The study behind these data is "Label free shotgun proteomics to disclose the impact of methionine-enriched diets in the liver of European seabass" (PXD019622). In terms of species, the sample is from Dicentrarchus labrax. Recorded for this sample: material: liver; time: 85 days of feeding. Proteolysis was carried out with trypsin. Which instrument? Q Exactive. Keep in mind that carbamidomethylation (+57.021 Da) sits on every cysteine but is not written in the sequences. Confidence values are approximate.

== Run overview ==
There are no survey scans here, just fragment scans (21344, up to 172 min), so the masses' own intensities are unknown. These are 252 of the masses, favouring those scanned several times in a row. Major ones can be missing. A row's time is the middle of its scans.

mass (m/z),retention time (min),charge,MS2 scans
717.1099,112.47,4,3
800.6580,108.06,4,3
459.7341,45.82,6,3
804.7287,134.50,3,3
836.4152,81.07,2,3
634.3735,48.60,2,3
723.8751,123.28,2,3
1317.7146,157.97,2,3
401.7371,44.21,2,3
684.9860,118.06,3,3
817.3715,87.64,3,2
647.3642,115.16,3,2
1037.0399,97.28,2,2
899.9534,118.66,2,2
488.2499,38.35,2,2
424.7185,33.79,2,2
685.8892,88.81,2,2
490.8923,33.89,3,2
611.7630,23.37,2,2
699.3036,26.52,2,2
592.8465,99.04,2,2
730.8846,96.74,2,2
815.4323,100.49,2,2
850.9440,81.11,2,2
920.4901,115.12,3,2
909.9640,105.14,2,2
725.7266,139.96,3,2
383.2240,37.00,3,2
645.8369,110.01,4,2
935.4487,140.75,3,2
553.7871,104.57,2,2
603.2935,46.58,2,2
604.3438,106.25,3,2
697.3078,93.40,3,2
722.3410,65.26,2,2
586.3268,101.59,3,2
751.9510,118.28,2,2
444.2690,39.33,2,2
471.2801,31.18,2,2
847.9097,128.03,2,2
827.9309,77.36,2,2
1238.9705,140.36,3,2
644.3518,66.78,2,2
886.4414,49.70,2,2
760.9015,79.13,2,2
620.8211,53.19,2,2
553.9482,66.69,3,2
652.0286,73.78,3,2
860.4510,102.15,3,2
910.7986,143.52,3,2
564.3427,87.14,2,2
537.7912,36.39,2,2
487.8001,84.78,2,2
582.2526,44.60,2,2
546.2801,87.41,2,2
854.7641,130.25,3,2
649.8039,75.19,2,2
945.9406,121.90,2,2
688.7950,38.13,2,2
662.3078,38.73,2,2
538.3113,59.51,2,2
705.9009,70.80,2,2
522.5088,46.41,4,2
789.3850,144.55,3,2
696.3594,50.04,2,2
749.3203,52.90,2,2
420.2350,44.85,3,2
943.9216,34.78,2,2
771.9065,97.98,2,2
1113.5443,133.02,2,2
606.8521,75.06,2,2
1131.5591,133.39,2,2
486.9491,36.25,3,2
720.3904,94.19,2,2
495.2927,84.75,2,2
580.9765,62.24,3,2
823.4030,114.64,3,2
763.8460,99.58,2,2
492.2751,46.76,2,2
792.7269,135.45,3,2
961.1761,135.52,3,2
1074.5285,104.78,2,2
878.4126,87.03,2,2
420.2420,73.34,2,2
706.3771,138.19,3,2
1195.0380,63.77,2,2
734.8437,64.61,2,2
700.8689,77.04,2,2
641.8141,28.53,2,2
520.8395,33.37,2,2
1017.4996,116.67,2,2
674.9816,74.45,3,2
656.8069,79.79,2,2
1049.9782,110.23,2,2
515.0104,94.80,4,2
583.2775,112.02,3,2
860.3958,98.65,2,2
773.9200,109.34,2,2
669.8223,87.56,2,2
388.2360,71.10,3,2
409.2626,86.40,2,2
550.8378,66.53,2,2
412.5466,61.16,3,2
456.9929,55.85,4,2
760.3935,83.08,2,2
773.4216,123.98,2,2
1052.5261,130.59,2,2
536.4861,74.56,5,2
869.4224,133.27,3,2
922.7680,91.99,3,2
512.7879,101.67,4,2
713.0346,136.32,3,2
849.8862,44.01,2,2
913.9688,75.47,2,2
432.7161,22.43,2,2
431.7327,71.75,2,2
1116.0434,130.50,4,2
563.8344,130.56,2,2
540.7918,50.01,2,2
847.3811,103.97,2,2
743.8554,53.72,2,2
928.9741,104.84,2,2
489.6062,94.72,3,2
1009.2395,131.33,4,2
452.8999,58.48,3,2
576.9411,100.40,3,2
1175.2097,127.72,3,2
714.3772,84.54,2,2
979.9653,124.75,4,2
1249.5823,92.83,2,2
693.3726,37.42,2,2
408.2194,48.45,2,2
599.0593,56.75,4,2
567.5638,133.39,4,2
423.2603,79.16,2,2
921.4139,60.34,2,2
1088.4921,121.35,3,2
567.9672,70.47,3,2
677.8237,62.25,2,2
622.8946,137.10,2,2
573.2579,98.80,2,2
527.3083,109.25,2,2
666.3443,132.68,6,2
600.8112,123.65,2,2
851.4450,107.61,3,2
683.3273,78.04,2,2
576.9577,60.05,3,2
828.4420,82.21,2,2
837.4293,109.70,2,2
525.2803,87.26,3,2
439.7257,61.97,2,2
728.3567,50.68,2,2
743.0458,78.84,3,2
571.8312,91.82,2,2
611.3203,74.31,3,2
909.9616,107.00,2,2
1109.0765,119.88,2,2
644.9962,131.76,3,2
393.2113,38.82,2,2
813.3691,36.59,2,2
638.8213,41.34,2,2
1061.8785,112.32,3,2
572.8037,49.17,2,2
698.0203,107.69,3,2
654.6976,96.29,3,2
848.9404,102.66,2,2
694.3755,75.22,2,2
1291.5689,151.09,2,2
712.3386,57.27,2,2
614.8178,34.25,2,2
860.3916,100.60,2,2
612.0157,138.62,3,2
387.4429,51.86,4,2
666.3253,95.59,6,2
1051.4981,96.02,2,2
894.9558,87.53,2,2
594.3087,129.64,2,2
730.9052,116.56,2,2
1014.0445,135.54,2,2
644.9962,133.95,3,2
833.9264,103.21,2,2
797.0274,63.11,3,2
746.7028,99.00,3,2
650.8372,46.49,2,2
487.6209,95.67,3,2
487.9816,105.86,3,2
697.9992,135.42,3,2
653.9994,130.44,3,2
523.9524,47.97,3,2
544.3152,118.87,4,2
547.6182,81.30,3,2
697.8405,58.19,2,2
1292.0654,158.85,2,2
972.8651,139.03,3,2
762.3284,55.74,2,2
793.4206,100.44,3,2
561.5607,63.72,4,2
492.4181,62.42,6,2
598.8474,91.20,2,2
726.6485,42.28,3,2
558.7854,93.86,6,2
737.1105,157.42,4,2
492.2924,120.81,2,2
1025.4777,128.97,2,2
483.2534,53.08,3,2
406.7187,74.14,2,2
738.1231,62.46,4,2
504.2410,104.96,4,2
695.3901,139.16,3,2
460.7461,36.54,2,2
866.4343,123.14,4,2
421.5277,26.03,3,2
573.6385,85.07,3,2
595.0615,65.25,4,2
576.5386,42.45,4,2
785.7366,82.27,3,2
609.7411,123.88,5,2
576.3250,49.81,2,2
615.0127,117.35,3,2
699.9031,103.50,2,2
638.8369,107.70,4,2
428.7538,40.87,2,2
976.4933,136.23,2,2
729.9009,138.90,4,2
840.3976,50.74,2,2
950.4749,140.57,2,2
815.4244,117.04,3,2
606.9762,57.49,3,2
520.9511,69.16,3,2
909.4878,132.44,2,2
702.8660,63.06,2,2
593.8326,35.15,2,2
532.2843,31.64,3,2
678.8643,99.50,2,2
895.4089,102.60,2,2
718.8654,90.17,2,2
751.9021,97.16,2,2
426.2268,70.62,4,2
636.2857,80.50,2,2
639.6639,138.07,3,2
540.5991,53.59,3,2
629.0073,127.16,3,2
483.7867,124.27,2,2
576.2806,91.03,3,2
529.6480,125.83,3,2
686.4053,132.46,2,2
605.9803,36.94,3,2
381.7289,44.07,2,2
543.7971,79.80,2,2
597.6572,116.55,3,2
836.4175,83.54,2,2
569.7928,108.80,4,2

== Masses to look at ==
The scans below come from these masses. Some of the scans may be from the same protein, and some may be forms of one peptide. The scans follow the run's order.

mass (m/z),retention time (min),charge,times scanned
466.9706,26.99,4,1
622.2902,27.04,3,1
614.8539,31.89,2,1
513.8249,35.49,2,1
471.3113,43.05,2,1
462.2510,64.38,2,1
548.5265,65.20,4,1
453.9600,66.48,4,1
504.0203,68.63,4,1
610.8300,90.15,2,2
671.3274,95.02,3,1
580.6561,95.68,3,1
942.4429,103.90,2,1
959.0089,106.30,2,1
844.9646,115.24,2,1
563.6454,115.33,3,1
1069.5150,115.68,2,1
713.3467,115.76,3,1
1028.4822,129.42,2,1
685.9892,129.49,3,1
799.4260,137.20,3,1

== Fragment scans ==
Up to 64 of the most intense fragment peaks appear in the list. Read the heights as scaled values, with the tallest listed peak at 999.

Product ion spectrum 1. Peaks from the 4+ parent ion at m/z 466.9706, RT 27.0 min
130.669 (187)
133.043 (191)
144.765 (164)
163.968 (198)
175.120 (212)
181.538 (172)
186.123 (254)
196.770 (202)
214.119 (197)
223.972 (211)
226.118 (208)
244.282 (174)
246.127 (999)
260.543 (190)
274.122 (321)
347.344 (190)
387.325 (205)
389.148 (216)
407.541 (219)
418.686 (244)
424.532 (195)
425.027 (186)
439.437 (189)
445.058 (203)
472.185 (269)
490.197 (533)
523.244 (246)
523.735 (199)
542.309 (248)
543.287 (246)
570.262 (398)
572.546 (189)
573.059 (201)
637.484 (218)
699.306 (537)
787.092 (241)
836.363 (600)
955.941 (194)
Peak labels: 133.043 (a1); 175.120 (y1); 186.123 (int. VN-CO); 214.119 (int. VN); 246.127 (a2); 274.122 (b2); 389.148 (b3); 418.686 (y6^2); 472.185 (b4-H2O); 490.197 (b4); 523.244 (y8-H2O^2); 523.735 (y8-NH3^2); 570.262 (y4); 699.306 (y5); 836.363 (y6)
Peptide matches:
  CIDTVNVQVHEEHER	near certain, 99%
Source protein: IQ motif containing GTPase activating protein 2 (iqgap2, A0A8C4IQQ0)

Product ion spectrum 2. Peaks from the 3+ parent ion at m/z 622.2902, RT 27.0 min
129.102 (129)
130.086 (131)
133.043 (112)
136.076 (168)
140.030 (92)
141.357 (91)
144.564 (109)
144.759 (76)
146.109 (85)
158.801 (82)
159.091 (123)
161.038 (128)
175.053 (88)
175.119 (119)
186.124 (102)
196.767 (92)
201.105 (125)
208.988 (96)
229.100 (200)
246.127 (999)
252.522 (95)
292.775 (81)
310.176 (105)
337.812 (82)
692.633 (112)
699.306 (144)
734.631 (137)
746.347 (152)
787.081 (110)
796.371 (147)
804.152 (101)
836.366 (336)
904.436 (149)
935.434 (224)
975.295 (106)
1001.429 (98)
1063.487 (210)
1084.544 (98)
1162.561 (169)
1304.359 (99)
Same neutral mass as scan 1, at another charge and at about the same time. The peaks in common include that scan's y1, y5 and y6.
Peak labels: 133.043 (a1); 175.119 (y1); 246.127 (a2); 699.306 (y5); 796.371 (y13^2); 836.366 (y6); 935.434 (y7); 1063.487 (y8); 1162.561 (y9)
Peptide matches:
  CIDTVNVQVHEEHER	near certain, 99%
Source protein: IQ motif containing GTPase activating protein 2 (iqgap2, A0A8C4IQQ0)

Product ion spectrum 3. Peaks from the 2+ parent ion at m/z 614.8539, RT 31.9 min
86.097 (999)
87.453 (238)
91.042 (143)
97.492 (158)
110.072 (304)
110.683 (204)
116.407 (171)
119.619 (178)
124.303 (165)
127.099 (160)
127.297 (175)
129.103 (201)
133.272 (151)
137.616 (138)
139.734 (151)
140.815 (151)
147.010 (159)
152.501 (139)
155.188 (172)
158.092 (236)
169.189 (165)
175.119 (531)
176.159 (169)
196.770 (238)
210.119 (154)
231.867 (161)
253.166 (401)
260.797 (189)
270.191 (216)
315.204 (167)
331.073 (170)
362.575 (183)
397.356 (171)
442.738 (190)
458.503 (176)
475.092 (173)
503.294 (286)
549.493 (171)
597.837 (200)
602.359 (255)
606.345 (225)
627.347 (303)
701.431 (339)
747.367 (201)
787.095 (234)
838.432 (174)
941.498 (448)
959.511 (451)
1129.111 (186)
Peak labels: 86.097 (imm(L/I)); 158.092 (y1-NH3); 175.119 (y1); 253.166 (b2-NH3); 270.191 (b2); 503.294 (y4); 602.359 (y5); 606.345 (prec-NH3^2); 627.347 (b5); 701.431 (y6); 941.498 (b8); 959.511 (y8)
Peptide matches:
  LREEVVTNIR	near certain, 99%
Source protein: IQ motif containing GTPase activating protein 2 (iqgap2, A0A8C4IQQ0)

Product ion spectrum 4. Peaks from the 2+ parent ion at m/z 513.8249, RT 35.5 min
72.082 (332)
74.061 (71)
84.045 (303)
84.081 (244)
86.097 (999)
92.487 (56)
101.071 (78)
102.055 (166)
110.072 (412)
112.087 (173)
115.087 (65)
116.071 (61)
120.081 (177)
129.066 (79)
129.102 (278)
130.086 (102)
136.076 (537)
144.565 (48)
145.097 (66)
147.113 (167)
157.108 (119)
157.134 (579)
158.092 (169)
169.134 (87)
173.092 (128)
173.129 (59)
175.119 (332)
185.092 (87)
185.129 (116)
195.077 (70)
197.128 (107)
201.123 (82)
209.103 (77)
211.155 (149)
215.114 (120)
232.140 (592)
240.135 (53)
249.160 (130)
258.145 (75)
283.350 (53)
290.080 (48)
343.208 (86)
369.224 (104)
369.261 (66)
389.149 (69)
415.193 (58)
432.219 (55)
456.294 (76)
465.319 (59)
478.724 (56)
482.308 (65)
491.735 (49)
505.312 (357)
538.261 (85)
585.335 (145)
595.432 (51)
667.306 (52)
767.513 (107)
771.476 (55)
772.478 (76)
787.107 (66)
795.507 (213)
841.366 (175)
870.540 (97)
Peak labels: 72.082 (imm(V)); 84.045 (imm(E-H2O)); 86.097 (imm(L/I)); 102.055 (imm(E)); 112.087 (imm(R-NH3)); 157.108 (y1-H2O); 158.092 (y1-NH3); 175.119 (y1); 215.114 (y2-NH3); 232.140 (y2); 369.261 (b3); 415.193 (y4-NH3); 432.219 (y4); 465.319 (b4-NH3); 505.312 (prec-NH3^2); 595.432 (b5); 767.513 (a7); 771.476 (y7); 795.507 (b7); 870.540 (y8)
Peptide matches:
  RVILLAEGR	very likely, 85%
  RIVLLAEGR	long shot, 15%
Different peptides fit this precursor.
Source protein: S-adenosyl-L-homocysteine hydrolase NAD binding domain-containing protein (LOC127371790, A0A8P4GA38)

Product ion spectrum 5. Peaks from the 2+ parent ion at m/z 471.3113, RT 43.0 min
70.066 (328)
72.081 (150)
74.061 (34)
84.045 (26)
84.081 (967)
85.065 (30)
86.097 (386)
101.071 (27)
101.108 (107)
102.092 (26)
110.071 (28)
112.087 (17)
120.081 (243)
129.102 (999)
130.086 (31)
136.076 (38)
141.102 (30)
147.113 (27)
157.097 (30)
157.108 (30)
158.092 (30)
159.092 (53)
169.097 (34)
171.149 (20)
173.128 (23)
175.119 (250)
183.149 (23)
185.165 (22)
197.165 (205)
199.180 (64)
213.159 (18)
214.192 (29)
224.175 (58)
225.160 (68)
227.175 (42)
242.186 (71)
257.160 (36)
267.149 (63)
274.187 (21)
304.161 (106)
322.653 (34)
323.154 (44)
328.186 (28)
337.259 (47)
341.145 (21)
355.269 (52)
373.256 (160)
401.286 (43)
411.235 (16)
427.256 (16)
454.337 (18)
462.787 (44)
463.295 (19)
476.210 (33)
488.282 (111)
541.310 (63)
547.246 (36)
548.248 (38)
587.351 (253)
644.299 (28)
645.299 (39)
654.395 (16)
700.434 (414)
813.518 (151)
Peak labels: 72.081 (imm(V)); 84.081 (imm(K-NH3)); 86.097 (imm(L/I)); 101.108 (a1); 112.087 (imm(R-NH3)); 157.108 (y1-H2O); 158.092 (y1-NH3); 175.119 (y1); 214.192 (a2); 224.175 (b2-H2O); 225.160 (b2-NH3); 242.186 (b2); 257.160 (y2-NH3); 274.187 (y2); 328.186 (int. IVD); 337.259 (b3-H2O); 355.269 (b3); 373.256 (y3); 427.256 (int. IVDV); 454.337 (b4); 488.282 (y4); 587.351 (y5); 700.434 (y6); 813.518 (y7)
Peptide matches:
  KLIVDVVR	near certain, 99%
Source protein: IQ motif containing GTPase activating protein 2 (iqgap2, A0A8C4IQQ0)

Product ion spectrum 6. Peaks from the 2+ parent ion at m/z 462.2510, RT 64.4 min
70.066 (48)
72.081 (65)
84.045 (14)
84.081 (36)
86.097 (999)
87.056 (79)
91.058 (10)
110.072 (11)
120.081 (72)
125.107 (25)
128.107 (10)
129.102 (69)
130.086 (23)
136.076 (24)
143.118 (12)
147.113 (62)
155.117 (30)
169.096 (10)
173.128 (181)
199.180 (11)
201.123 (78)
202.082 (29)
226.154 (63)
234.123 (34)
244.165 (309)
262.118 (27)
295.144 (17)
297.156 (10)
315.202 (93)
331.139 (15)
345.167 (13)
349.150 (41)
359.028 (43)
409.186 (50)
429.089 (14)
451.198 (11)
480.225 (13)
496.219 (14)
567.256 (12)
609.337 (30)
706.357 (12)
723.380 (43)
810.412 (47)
Peak labels: 70.066 (imm(P)); 84.081 (imm(K-NH3)); 86.097 (imm(L/I)); 87.056 (imm(N)); 120.081 (imm(F)); 129.102 (y1-H2O); 130.086 (y1-NH3); 147.113 (y1); 169.096 (int. AP); 173.128 (a2); 201.123 (b2); 202.082 (int. SN); 226.154 (y2-H2O); 234.123 (int. NF-CO); 244.165 (y2); 262.118 (int. NF); 295.144 (int. FF); 297.156 (b3-H2O); 315.202 (y3); 331.139 (int. SNF-H2O); 349.150 (int. SNF); 409.186 (int. NFF); 480.225 (int. NFFA); 496.219 (int. SNFF); 609.337 (y5); 706.357 (y6-NH3); 723.380 (y6); 810.412 (y7)
Peptide matches:
  LSNFFAPK	near certain, 99%
Source protein: IQ motif containing GTPase activating protein 2 (iqgap2, A0A8C4IQQ0)

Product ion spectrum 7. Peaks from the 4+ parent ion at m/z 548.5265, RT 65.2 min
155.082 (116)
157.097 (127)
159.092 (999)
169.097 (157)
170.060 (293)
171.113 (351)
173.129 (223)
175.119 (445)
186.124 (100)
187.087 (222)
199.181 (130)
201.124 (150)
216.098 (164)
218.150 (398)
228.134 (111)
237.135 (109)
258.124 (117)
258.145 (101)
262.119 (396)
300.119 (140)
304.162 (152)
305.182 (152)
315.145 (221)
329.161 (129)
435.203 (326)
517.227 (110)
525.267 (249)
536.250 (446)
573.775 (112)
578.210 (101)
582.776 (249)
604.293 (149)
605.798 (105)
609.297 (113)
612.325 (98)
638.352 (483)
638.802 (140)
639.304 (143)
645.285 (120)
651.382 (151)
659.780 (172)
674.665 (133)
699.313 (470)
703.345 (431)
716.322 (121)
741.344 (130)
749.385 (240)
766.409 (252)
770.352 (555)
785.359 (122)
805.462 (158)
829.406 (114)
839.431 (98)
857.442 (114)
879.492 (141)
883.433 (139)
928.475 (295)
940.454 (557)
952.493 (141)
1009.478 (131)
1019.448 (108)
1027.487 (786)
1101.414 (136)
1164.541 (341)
Peak labels: no assignments
Peptide matches: unidentified

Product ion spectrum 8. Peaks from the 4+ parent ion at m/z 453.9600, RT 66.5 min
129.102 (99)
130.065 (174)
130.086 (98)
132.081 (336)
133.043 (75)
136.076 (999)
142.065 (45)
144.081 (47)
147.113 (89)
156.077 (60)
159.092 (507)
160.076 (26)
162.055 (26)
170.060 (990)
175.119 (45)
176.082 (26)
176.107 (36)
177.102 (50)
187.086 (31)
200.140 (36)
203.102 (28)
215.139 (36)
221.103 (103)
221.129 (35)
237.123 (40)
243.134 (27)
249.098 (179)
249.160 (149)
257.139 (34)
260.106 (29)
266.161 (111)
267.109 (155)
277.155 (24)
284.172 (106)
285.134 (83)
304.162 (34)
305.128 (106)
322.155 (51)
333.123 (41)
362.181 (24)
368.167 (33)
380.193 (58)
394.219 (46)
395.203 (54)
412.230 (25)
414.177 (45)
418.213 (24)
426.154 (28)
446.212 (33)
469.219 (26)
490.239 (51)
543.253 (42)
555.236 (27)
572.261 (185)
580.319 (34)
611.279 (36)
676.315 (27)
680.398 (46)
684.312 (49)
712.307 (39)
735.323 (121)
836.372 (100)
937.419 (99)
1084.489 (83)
Peak labels: 129.102 (y1-H2O); 130.086 (y1-NH3); 133.043 (imm(C(cam))); 136.076 (imm(Y)); 147.113 (y1); 159.092 (imm(W)); 203.102 (int. TT); 215.139 (int. LE-CO); 243.134 (int. LE); 249.098 (int. EH-H2O); 249.160 (int. YL-CO); 257.139 (int. HF-CO); 266.161 (y2-H2O); 267.109 (int. EH); 277.155 (int. YL); 284.172 (y2); 285.134 (int. HF); 322.155 (a2); 362.181 (int. LEH-H2O); 368.167 (y5^2); 380.193 (int. LEH); 394.219 (y3-H2O); 395.203 (y3-NH3); 412.230 (y3); 414.177 (int. EHF); 426.154 (int. CQH); 543.253 (int. YLEH); 555.236 (y4-NH3); 572.261 (y4); 611.279 (y9^2); 735.323 (y5); 836.372 (y6); 937.419 (y7); 1084.489 (y8)
Peptide matches:
  WYLEHFTTYCQHK	near certain, 99%
Source protein: IQ motif containing GTPase activating protein 2 (iqgap2, A0A8C4IQQ0)

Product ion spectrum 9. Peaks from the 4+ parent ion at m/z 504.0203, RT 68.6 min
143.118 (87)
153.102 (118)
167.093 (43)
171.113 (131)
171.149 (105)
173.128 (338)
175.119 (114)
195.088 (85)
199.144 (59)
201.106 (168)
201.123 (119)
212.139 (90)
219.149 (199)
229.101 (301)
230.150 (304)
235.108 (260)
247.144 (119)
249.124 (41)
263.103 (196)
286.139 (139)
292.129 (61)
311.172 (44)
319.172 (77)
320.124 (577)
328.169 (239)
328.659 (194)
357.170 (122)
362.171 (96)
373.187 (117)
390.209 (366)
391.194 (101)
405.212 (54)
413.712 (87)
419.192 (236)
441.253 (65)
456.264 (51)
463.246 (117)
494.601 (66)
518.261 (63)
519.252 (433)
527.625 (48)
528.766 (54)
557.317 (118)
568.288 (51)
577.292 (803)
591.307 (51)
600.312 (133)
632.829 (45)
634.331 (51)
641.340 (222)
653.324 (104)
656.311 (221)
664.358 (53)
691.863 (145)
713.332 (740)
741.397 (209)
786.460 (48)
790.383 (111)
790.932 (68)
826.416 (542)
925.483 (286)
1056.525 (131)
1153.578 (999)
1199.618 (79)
Peak labels: 143.118 (a2); 153.102 (b2-H2O); 167.093 (int. GH-CO); 171.113 (b2); 171.149 (int. VV-CO); 175.119 (y1); 195.088 (int. GH); 199.144 (int. VV); 201.106 (int. PM-CO); 212.139 (int. TK-H2O); 219.149 (int. FV-CO); 229.101 (int. PM); 230.150 (int. TK); 235.108 (int. DF-CO); 247.144 (int. FV); 263.103 (int. DF); 286.139 (b3); 319.172 (y3); 320.124 (int. GDF); 328.169 (int. PMV); 328.659 (y6^2); 357.170 (y7^2); 362.171 (int. DFV); 373.187 (y4-NH3); 390.209 (y4); 413.712 (y8^2); 419.192 (int. GDFV); 441.253 (int. PMVL); 456.264 (int. KPMV); 463.246 (y9^2); 494.601 (y14^3); 519.252 (y5); 527.625 (y15^3); 528.766 (y10^2); 568.288 (y11-H2O^2); 577.292 (y11^2); 632.829 (y12-NH3^2); 641.340 (y12^2); 656.311 (y6); 691.863 (y13^2); 713.332 (y7); 741.397 (y14^2); 790.932 (y15^2); 826.416 (y8); 925.483 (y9); 1056.525 (y10); 1153.578 (y11)
Peptide matches:
  IGDFVVTKPMVLGHEASGR	near certain, 99%
Source protein: Sorbitol dehydrogenase (sord, A0A8P4KBR3)
Probable second peptide in the scan: TVEFNVKPGGVVHTFTER/4 at m/z 505.02, with 201.123 (b2); 405.212 (y3); 653.324 (y5); 790.383 (y6); 1199.618 (y11)

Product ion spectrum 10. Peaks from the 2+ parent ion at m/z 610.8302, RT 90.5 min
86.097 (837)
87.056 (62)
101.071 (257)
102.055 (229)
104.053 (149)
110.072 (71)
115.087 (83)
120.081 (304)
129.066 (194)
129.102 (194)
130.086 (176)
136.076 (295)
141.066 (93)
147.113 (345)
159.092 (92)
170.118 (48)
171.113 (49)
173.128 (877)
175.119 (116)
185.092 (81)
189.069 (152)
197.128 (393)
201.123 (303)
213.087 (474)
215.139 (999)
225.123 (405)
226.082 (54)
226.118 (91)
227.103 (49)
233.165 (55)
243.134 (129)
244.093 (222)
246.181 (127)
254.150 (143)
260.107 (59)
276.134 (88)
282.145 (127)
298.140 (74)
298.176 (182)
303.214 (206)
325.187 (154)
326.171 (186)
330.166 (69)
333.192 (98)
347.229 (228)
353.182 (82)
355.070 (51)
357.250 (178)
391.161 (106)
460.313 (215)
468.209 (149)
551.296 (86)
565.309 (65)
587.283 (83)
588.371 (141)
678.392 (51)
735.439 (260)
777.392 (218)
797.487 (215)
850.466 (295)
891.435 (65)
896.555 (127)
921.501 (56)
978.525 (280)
Peak labels: 86.097 (imm(L/I)); 101.071 (imm(Q)); 102.055 (a1); 120.081 (imm(F)); 129.066 (int. GA); 129.102 (y1-H2O); 130.086 (y1-NH3); 147.113 (y1); 171.113 (int. LG); 173.128 (int. TV-CO); 201.123 (int. TV); 215.139 (a2); 225.123 (b2-H2O); 243.134 (b2); 244.093 (int. GAD); 246.181 (y2); 276.134 (int. FQ); 282.145 (b3-H2O); 347.229 (y3); 353.182 (b4-H2O); 391.161 (int. DFQ); 460.313 (y4); 468.209 (b5-H2O); 588.371 (y5); 735.439 (y6); 850.466 (y7); 921.501 (y8); 978.525 (y9)
Peptide matches:
  ELGADFQLTVK	near certain, 99%
Source protein: Sorbitol dehydrogenase (sord, A0A8P4KBR3)

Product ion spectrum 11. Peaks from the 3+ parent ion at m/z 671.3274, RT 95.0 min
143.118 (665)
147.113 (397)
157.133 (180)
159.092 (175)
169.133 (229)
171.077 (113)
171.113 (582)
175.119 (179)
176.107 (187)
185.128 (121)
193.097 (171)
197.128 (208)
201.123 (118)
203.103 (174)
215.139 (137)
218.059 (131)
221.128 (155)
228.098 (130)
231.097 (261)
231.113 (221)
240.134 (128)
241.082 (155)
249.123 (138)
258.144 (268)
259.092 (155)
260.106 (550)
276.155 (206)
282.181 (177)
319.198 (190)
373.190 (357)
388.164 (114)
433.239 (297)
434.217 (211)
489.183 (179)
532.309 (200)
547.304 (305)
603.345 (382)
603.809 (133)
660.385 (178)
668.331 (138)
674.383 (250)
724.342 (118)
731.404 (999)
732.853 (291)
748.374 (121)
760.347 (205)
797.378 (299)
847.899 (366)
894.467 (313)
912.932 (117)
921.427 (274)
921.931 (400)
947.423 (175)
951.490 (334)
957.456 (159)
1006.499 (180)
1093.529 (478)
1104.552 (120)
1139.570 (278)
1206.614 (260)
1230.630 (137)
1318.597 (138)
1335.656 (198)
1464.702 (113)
Peak labels: 143.118 (a2); 147.113 (y1); 171.113 (b2); 258.144 (y2-H2O); 276.155 (y2); 489.183 (int. TEEE); 603.809 (y10^2); 668.331 (y11^2); 724.342 (y12-NH3^2); 732.853 (y12^2); 797.378 (y13^2); 847.899 (y14^2); 921.427 (y15^2); 921.931 (y15^2 13C); 1006.499 (y8); 1093.529 (y9); 1206.614 (y10); 1335.656 (y11); 1464.702 (y12)
Peptide matches:
  VAFTEEEISNMRSELEK	near certain, 99%
Source protein: IQ motif containing GTPase activating protein 2 (iqgap2, A0A8C4IQQ0)
Probable second peptide in the scan: GPQYYHYESPMILAMGR/3 at m/z 671.65, with 175.119 (y1); 434.217 (y4); 547.304 (y5); 660.385 (y6); 1104.552 (y10)

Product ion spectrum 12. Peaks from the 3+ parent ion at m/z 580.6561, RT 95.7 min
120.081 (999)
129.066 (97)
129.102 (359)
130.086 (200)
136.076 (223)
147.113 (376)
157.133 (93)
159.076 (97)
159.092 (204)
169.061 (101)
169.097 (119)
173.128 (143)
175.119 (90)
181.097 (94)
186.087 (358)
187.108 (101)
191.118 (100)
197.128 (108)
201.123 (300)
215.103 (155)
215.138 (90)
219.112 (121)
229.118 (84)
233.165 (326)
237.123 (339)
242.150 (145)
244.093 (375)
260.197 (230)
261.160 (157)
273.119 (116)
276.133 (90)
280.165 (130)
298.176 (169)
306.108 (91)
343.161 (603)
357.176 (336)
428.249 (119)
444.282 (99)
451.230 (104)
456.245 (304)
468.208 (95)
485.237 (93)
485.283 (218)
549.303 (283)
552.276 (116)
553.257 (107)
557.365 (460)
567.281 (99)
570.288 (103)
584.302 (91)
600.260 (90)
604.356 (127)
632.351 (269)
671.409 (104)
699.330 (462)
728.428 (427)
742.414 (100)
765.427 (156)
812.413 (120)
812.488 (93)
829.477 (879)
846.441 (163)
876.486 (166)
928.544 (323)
Peak labels: 129.102 (y1-H2O); 130.086 (y1-NH3); 147.113 (y1); 187.108 (a2); 215.103 (b2); 260.197 (y2); 273.119 (int. TGN); 280.165 (int. PTV-H2O); 298.176 (int. PTV); 343.161 (b3); 357.176 (int. DQI); 428.249 (a4); 456.245 (b4); 485.237 (int. DQIQ); 557.365 (y5); 567.281 (b5-NH3); 584.302 (b5); 671.409 (y6); 699.330 (b6); 728.428 (y7); 812.413 (b7); 829.477 (y8); 928.544 (y9)
Peptide matches:
  VDQIQDIVTGNPTVIK	near certain, 99%
Source protein: IQ motif containing GTPase activating protein 2 (iqgap2, A0A8C4IQQ0)
Probable second peptide in the scan: RSIQFVDWCPTGFK/3 at m/z 580.96, with 485.283 (b4); 549.303 (y5); 632.351 (b5); 846.441 (b7)

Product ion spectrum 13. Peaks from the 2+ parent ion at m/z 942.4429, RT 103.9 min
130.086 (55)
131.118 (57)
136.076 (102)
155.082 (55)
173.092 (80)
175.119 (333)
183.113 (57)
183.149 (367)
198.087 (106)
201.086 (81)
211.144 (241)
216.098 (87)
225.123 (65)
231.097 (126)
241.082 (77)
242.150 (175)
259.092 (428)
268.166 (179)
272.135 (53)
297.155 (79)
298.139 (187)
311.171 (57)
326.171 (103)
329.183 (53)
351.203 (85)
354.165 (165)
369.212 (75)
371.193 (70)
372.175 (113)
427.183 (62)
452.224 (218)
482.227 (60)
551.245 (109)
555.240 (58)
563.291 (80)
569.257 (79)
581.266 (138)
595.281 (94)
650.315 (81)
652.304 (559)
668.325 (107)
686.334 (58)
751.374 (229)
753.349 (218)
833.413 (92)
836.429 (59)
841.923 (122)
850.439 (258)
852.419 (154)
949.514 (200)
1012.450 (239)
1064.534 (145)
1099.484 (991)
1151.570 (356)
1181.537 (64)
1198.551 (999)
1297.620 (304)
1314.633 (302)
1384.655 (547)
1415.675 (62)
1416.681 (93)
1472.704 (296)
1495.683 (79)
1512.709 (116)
Peak labels: 136.076 (imm(Y)); 155.082 (int. TA-H2O); 173.092 (int. TA); 175.119 (y1); 198.087 (int. QS-H2O); 201.086 (int. AE); 216.098 (int. QS); 231.097 (a2); 241.082 (b2-H2O); 242.150 (int. IQ); 259.092 (b2); 272.135 (y2-NH3); 311.171 (int. IQS-H2O); 329.183 (int. IQS); 354.165 (b3-H2O); 371.193 (int. EIQ); 372.175 (b3); 452.224 (y3); 482.227 (b4-H2O); 569.257 (b5-H2O); 581.266 (y4); 652.304 (y5); 668.325 (b6-H2O); 686.334 (b6); 753.349 (y6); 852.419 (y7); 1012.450 (y8); 1099.484 (y9); 1198.551 (y10); 1297.620 (y11); 1384.655 (y12); 1495.683 (y13-NH3); 1512.709 (y13)
Peptide matches:
  EEIQSVVSCVTAEYNR	near certain, 99%
Source protein: IQ motif containing GTPase activating protein 2 (iqgap2, A0A8C4IQQ0)

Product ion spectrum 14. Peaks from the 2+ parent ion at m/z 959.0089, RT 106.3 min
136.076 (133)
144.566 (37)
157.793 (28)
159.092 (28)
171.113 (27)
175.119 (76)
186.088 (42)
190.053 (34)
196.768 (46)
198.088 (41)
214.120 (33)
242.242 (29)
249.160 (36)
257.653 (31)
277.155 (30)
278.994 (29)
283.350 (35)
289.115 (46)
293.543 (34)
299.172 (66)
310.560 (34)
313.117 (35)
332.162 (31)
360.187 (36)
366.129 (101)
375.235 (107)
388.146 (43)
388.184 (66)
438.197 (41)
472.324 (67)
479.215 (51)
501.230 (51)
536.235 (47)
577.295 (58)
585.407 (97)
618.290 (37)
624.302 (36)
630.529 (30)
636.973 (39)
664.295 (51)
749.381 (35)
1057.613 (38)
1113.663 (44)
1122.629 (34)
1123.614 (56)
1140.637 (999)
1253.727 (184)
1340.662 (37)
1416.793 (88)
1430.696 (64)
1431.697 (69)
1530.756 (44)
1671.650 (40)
Peak labels: 136.076 (imm(Y)); 171.113 (b2); 175.119 (y1); 186.088 (int. GQ); 249.160 (int. YL-CO); 277.155 (int. YL); 299.172 (b3); 366.129 (int. SDY); 388.146 (int. GQSD); 472.324 (y4); 479.215 (int. SDYL); 501.230 (b5); 585.407 (y5); 664.295 (b6); 1122.629 (y10-H2O); 1123.614 (y10-NH3); 1140.637 (y10); 1253.727 (y11); 1416.793 (y12)
Peptide matches:
  LGQSDYLPSQQDILLAR	near certain, 99%
Source protein: Guanine nucleotide binding protein (G protein), alpha 13b (gna13b, A0A8C4F886)

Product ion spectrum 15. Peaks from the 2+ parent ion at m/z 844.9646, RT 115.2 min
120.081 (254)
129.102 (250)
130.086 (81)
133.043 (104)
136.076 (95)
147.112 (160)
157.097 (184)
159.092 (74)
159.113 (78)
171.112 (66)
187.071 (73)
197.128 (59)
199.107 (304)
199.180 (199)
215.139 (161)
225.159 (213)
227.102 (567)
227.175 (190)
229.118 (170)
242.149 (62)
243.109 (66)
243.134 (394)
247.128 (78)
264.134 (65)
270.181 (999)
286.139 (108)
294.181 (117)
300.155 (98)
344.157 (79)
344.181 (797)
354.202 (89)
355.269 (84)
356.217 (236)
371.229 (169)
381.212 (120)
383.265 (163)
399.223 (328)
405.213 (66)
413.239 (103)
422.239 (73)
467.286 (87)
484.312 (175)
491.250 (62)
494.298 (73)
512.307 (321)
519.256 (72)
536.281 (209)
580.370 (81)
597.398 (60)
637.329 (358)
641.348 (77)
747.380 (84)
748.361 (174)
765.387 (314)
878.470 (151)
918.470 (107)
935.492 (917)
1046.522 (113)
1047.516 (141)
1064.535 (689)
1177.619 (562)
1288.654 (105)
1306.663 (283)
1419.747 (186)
Peak labels: 120.081 (imm(F)); 129.102 (a2); 130.086 (y1-NH3); 147.112 (y1); 157.097 (b2); 171.112 (int. GL); 187.071 (int. EG); 199.180 (int. IL-CO); 215.139 (int. LE-CO); 227.175 (int. IL); 242.149 (int. LQ); 243.109 (int. NQ); 243.134 (int. LE); 270.181 (b3); 294.181 (y2); 300.155 (int. IEG); 344.157 (int. QTN); 355.269 (a4); 356.217 (int. ILE); 383.265 (b4); 405.213 (y3-NH3); 413.239 (int. IEGL); 422.239 (y3); 484.312 (a5); 494.298 (b5-H2O); 512.307 (b5); 519.256 (y4-NH3); 536.281 (y4); 637.329 (y5); 747.380 (y6-H2O); 748.361 (y6-NH3); 765.387 (y6); 878.470 (y7); 918.470 (y8-NH3); 935.492 (y8); 1046.522 (y9-H2O); 1047.516 (y9-NH3); 1064.535 (y9); 1177.619 (y10); 1288.654 (y11-H2O); 1306.663 (y11); 1419.747 (y12)
Peptide matches:
  GVILEIEGLQTNQFK	near certain, 99%
Source protein: IQ motif containing GTPase activating protein 2 (iqgap2, A0A8C4IQQ0)

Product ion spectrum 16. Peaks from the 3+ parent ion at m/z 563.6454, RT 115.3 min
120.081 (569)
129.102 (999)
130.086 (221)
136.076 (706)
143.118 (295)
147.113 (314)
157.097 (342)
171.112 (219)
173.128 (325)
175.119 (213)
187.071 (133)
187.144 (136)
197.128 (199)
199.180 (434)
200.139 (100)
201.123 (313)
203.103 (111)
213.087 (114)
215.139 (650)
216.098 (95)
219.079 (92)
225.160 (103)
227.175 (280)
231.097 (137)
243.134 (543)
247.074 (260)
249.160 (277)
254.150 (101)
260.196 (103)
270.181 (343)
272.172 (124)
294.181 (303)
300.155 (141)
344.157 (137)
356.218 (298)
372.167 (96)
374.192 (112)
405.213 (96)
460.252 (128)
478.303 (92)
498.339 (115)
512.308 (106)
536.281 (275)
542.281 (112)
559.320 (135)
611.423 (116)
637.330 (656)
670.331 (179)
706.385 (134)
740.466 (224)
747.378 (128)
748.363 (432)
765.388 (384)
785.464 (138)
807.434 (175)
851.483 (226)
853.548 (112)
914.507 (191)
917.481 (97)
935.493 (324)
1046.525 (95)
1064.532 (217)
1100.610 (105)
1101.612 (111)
Same neutral mass as scan 15, in a different charge state and at about the same time. Shared peaks include scan 15's b5, y1, y2, y4, y5, y6, y8 and y9.
Peak labels: 120.081 (imm(F)); 129.102 (a2); 130.086 (y1-NH3); 143.118 (int. GL-CO); 147.113 (y1); 157.097 (b2); 171.112 (int. GL); 187.071 (int. EG); 199.180 (int. IL-CO); 215.139 (int. LE-CO); 216.098 (int. TN); 227.175 (int. IL); 243.134 (int. LE); 270.181 (b3); 294.181 (y2); 300.155 (int. IEG); 344.157 (int. QTN); 356.218 (int. ILE); 374.192 (y6-H2O^2); 405.213 (y3-NH3); 512.308 (b5); 536.281 (y4); 637.330 (y5); 747.378 (y6-H2O); 748.363 (y6-NH3); 765.388 (y6); 917.481 (y8-H2O); 935.493 (y8); 1046.525 (y9-H2O); 1064.532 (y9)
Peptide matches:
  GVILEIEGLQTNQFK	near certain, 99%
Source protein: IQ motif containing GTPase activating protein 2 (iqgap2, A0A8C4IQQ0)

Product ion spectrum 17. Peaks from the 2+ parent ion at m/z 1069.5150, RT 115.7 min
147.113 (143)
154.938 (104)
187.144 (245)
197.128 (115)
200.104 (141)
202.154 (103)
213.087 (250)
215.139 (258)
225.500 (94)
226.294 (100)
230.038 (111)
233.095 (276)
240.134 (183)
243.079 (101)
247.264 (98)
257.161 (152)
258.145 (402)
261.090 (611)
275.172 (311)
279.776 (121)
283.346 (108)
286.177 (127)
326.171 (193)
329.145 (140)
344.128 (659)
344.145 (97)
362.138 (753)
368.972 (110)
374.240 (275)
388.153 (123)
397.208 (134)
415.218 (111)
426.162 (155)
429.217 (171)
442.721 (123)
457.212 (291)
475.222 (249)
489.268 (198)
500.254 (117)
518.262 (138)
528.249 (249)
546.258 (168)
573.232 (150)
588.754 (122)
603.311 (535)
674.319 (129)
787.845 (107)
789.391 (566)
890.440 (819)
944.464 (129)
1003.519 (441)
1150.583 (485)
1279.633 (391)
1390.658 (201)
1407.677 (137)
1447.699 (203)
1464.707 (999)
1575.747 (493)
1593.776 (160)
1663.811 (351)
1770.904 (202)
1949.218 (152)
Peak labels: 147.113 (y1); 187.144 (int. TL-CO); 197.128 (int. TL-H2O); 200.104 (int. AQ); 215.139 (int. TL); 233.095 (a2); 243.079 (b2-H2O); 257.161 (y2-H2O); 258.145 (y2-NH3); 261.090 (b2); 275.172 (y2); 286.177 (int. TLA); 329.145 (int. NDV); 344.128 (b3-H2O); 362.138 (b3); 374.240 (y3); 415.218 (int. ETLA); 457.212 (b4-H2O); 475.222 (b4); 489.268 (y4); 518.262 (a5); 528.249 (b5-H2O); 546.258 (b5); 603.311 (y5); 674.319 (b6); 789.391 (y6); 890.440 (y7); 1003.519 (y8); 1150.583 (y9); 1279.633 (y10); 1390.658 (y11-NH3); 1407.677 (y11); 1447.699 (y12-NH3); 1464.707 (y12); 1575.747 (y13-NH3); 1663.811 (y14)
Peptide matches:
  METLAQGQEFLTWNDVQK	near certain, 99%
Source protein: IQ motif containing GTPase activating protein 2 (iqgap2, A0A8C4IQQ0)

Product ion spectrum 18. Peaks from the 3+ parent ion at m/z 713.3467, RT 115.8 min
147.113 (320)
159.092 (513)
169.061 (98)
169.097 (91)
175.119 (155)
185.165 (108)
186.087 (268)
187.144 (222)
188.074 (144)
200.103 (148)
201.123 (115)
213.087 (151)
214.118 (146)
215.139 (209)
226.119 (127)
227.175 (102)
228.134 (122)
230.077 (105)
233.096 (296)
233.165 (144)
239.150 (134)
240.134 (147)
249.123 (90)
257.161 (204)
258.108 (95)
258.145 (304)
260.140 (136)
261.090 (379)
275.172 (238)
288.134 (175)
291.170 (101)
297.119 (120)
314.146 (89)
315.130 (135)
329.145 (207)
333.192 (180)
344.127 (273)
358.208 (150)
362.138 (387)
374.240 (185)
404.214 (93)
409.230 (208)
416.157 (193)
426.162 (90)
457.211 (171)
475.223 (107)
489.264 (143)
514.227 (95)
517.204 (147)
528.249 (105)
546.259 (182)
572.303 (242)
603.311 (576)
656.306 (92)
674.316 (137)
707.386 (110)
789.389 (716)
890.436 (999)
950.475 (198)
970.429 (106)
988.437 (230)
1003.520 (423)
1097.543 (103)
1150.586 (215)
Same neutral mass as scan 17, at another charge and at about the same time. Recurring here: that scan's y2, y3, y4, y5, y6, y7, y8 and y9.
Peak labels: 147.113 (y1); 159.092 (imm(W)); 186.087 (int. QG); 187.144 (int. TL-CO); 200.103 (int. AQ); 215.139 (int. TL); 228.134 (int. VQ); 230.077 (int. ND); 233.096 (a2); 257.161 (y2-H2O); 258.108 (int. QE); 258.145 (y2-NH3); 260.140 (int. TW-CO); 261.090 (b2); 275.172 (y2); 288.134 (int. TW); 297.119 (int. GQE-H2O); 314.146 (int. QGQ); 315.130 (int. GQE); 329.145 (int. NDV); 344.127 (b3-H2O); 362.138 (b3); 374.240 (y3); 416.157 (int. WND); 457.211 (b4-H2O); 475.223 (b4); 489.264 (y4); 517.204 (int. TWND); 528.249 (b5-H2O); 546.259 (b5); 603.311 (y5); 656.306 (b6-H2O); 674.316 (b6); 789.389 (y6); 890.436 (y7); 970.429 (b9-H2O); 988.437 (b9); 1003.520 (y8); 1150.586 (y9)
Peptide matches:
  METLAQGQEFLTWNDVQK	near certain, 99%
Source protein: IQ motif containing GTPase activating protein 2 (iqgap2, A0A8C4IQQ0)

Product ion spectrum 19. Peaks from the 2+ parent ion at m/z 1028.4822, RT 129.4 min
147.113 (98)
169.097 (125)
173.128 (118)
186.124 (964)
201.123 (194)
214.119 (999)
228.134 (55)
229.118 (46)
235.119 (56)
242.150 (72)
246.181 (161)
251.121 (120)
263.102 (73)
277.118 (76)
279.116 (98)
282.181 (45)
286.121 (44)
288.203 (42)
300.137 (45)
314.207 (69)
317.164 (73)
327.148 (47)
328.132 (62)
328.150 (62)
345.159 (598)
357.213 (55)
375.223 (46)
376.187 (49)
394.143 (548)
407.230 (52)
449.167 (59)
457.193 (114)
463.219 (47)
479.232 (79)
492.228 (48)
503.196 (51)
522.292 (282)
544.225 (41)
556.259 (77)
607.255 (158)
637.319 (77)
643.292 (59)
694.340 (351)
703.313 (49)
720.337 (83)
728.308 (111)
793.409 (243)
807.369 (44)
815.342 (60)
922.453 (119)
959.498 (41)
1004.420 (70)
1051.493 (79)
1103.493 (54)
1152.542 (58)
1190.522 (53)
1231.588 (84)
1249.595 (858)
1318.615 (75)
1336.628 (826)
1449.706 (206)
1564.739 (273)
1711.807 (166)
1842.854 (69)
Peak labels: 147.113 (y1); 173.128 (int. IS-CO); 186.124 (a2); 201.123 (int. IS); 214.119 (b2); 229.118 (int. DI); 246.181 (y2); 251.121 (int. MF-CO); 263.102 (int. FD); 277.118 (int. FE); 279.116 (int. MF); 317.164 (a3); 327.148 (b3-H2O); 328.132 (b3-NH3); 328.150 (int. PTE); 345.159 (b3); 357.213 (y3-H2O); 375.223 (y3); 376.187 (int. FDI); 394.143 (int. MFD); 449.167 (int. GDFE); 457.193 (int. PTEE); 463.219 (int. FDIS); 492.228 (b4); 522.292 (y4); 556.259 (int. PTEEV); 607.255 (b5); 637.319 (y5); 694.340 (y6); 703.313 (b6-NH3); 720.337 (b6); 793.409 (y7); 807.369 (b7); 922.453 (y8); 1051.493 (y9); 1152.542 (y10); 1231.588 (y11-H2O); 1249.595 (y11); 1318.615 (y12-H2O); 1336.628 (y12); 1449.706 (y13); 1564.739 (y14); 1711.807 (y15); 1842.854 (y16)
Peptide matches:
  NVMFDISPTEEVGDFEVK	near certain, 99%
Source protein: IQ motif containing GTPase activating protein 2 (iqgap2, A0A8C4IQQ0)

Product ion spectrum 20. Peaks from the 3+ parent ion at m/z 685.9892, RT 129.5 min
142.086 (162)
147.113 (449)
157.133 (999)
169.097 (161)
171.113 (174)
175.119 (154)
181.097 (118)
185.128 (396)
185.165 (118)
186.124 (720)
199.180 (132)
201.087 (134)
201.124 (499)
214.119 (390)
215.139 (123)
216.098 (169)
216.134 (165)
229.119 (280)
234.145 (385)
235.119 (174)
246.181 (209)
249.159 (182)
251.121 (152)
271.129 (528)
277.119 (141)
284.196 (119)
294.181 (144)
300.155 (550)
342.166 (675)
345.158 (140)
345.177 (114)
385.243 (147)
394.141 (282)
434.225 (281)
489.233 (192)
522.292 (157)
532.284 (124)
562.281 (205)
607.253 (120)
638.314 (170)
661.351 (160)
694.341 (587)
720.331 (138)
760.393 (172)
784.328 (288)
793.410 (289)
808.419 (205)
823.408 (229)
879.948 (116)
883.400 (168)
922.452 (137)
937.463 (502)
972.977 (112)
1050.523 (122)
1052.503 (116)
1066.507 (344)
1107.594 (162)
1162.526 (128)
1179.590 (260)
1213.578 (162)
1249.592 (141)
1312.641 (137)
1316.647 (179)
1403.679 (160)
Same neutral mass as scan 19, in a different charge state and at about the same time. Recurring here: that scan's b6, y1, y2, y4, y6, y7, y8 and y11.
Peak labels: 147.113 (y1); 186.124 (a2); 214.119 (b2); 246.181 (y2); 345.158 (b3); 394.141 (int. MFD); 522.292 (y4); 607.253 (b5); 694.341 (y6); 720.331 (b6); 793.410 (y7); 922.452 (y8); 1249.592 (y11)
Peptide matches:
  NVMFDISPTEEVGDFEVK	near certain, 99%
Source protein: IQ motif containing GTPase activating protein 2 (iqgap2, A0A8C4IQQ0)
Probable second peptide in the scan: LADLLESHLEEFVQAESK/3 at m/z 686.68, with 185.128 (b2); 234.145 (y2); 300.155 (b3); 434.225 (y4); 562.281 (y5); 661.351 (y6); 808.419 (y7); 937.463 (y8); 1066.507 (y9); 1179.590 (y10); 1316.647 (y11); 1403.679 (y12)

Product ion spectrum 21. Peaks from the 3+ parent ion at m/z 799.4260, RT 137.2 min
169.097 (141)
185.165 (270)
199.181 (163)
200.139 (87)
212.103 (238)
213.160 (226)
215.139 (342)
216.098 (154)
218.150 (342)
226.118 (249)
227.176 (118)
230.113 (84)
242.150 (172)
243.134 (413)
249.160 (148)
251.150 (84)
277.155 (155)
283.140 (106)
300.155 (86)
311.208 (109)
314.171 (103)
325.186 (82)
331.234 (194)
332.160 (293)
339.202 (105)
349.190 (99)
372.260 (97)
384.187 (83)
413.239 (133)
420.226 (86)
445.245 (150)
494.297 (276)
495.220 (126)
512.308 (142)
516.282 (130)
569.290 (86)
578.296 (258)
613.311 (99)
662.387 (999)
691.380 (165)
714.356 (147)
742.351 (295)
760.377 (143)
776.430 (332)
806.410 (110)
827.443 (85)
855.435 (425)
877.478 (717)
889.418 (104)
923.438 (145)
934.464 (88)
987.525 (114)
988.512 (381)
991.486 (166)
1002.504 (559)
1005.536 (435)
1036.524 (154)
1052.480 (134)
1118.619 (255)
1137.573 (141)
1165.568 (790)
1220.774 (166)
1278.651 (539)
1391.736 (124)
Peak labels: 169.097 (int. PA); 199.181 (int. LL-CO); 200.139 (y2-H2O); 212.103 (int. NP); 215.139 (a2); 216.098 (int. TN); 218.150 (y2); 227.176 (int. LL); 230.113 (int. QT); 242.150 (int. LQ); 243.134 (b2); 249.160 (int. YL-CO); 251.150 (int. HL); 277.155 (int. YL); 283.140 (int. NPA); 314.171 (b3); 331.234 (y3); 332.160 (int. PAY); 384.187 (int. TNPA); 445.245 (int. PAYL); 494.297 (y4); 516.282 (int. PAYLA); 662.387 (y6); 714.356 (a6); 742.351 (b6); 776.430 (y7); 827.443 (a7); 855.435 (b7); 877.478 (y8); 987.525 (y9-H2O); 988.512 (y9-NH3); 1002.504 (b8); 1005.536 (y9); 1118.619 (y10); 1137.573 (a9); 1165.568 (b9); 1278.651 (b10); 1391.736 (b11)
Peptide matches:
  LEAYQHLFYLLQTNPAYLAK	near certain, 99%
Source protein: IQ motif containing GTPase activating protein 2 (iqgap2, A0A8C4IQQ0)
Probable second peptide in the scan: IVAEVLEQNNLPGAICSMTCGGADIGTAMAK/4 at m/z 798.64, with 213.160 (b2); 349.190 (y3); 413.239 (b4); 420.226 (y4); 512.308 (b5); 578.296 (y6); 691.380 (y7); 806.410 (y8); 934.464 (y10); 991.486 (y11)

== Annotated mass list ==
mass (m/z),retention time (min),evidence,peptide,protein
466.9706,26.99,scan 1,CIDTVNVQVHEEHER,iqgap2
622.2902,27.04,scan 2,CIDTVNVQVHEEHER,iqgap2
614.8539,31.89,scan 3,LREEVVTNIR,iqgap2
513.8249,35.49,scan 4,RVILLAEGR,S-adenosyl-L-homocysteine hydrolase NAD binding domain-containing protein (A0A8P4GA38)
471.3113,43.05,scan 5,KLIVDVVR,iqgap2
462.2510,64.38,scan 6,LSNFFAPK,iqgap2
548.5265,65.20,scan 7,unknown,-
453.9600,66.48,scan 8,WYLEHFTTYCQHK,iqgap2
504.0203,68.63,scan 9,IGDFVVTKPMVLGHEASGR,sord
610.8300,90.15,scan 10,ELGADFQLTVK,sord
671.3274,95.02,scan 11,VAFTEEEISNMRSELEK,iqgap2
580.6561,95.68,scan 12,VDQIQDIVTGNPTVIK,iqgap2
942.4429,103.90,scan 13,EEIQSVVSCVTAEYNR,iqgap2
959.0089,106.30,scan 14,LGQSDYLPSQQDILLAR,gna13b
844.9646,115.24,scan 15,GVILEIEGLQTNQFK,iqgap2
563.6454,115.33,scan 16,GVILEIEGLQTNQFK,iqgap2
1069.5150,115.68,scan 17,METLAQGQEFLTWNDVQK,iqgap2
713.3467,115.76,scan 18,METLAQGQEFLTWNDVQK,iqgap2
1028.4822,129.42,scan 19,NVMFDISPTEEVGDFEVK,iqgap2
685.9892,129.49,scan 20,NVMFDISPTEEVGDFEVK,iqgap2
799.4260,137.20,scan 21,LEAYQHLFYLLQTNPAYLAK,iqgap2

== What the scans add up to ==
- Scans 1, 2, 3, 5, 6, 8, 11, 12, 13, 15, 16, 17, 18, 19, 20 and 21: 12 peptides of IQ motif containing GTPase activating protein 2 (iqgap2, A0A8C4IQQ0). These scans cover residues 78-85, 172-188, 343-355, 505-537, 731-746, 900-909, 976-995, 1045-1060, 1395-1402 and 1579-1611 of its 1664 residues.
- Scans 9 and 10: 2 peptides of Sorbitol dehydrogenase (sord, A0A8P4KBR3). These scans cover residues 57-75 and 215-225 of its 358 residues.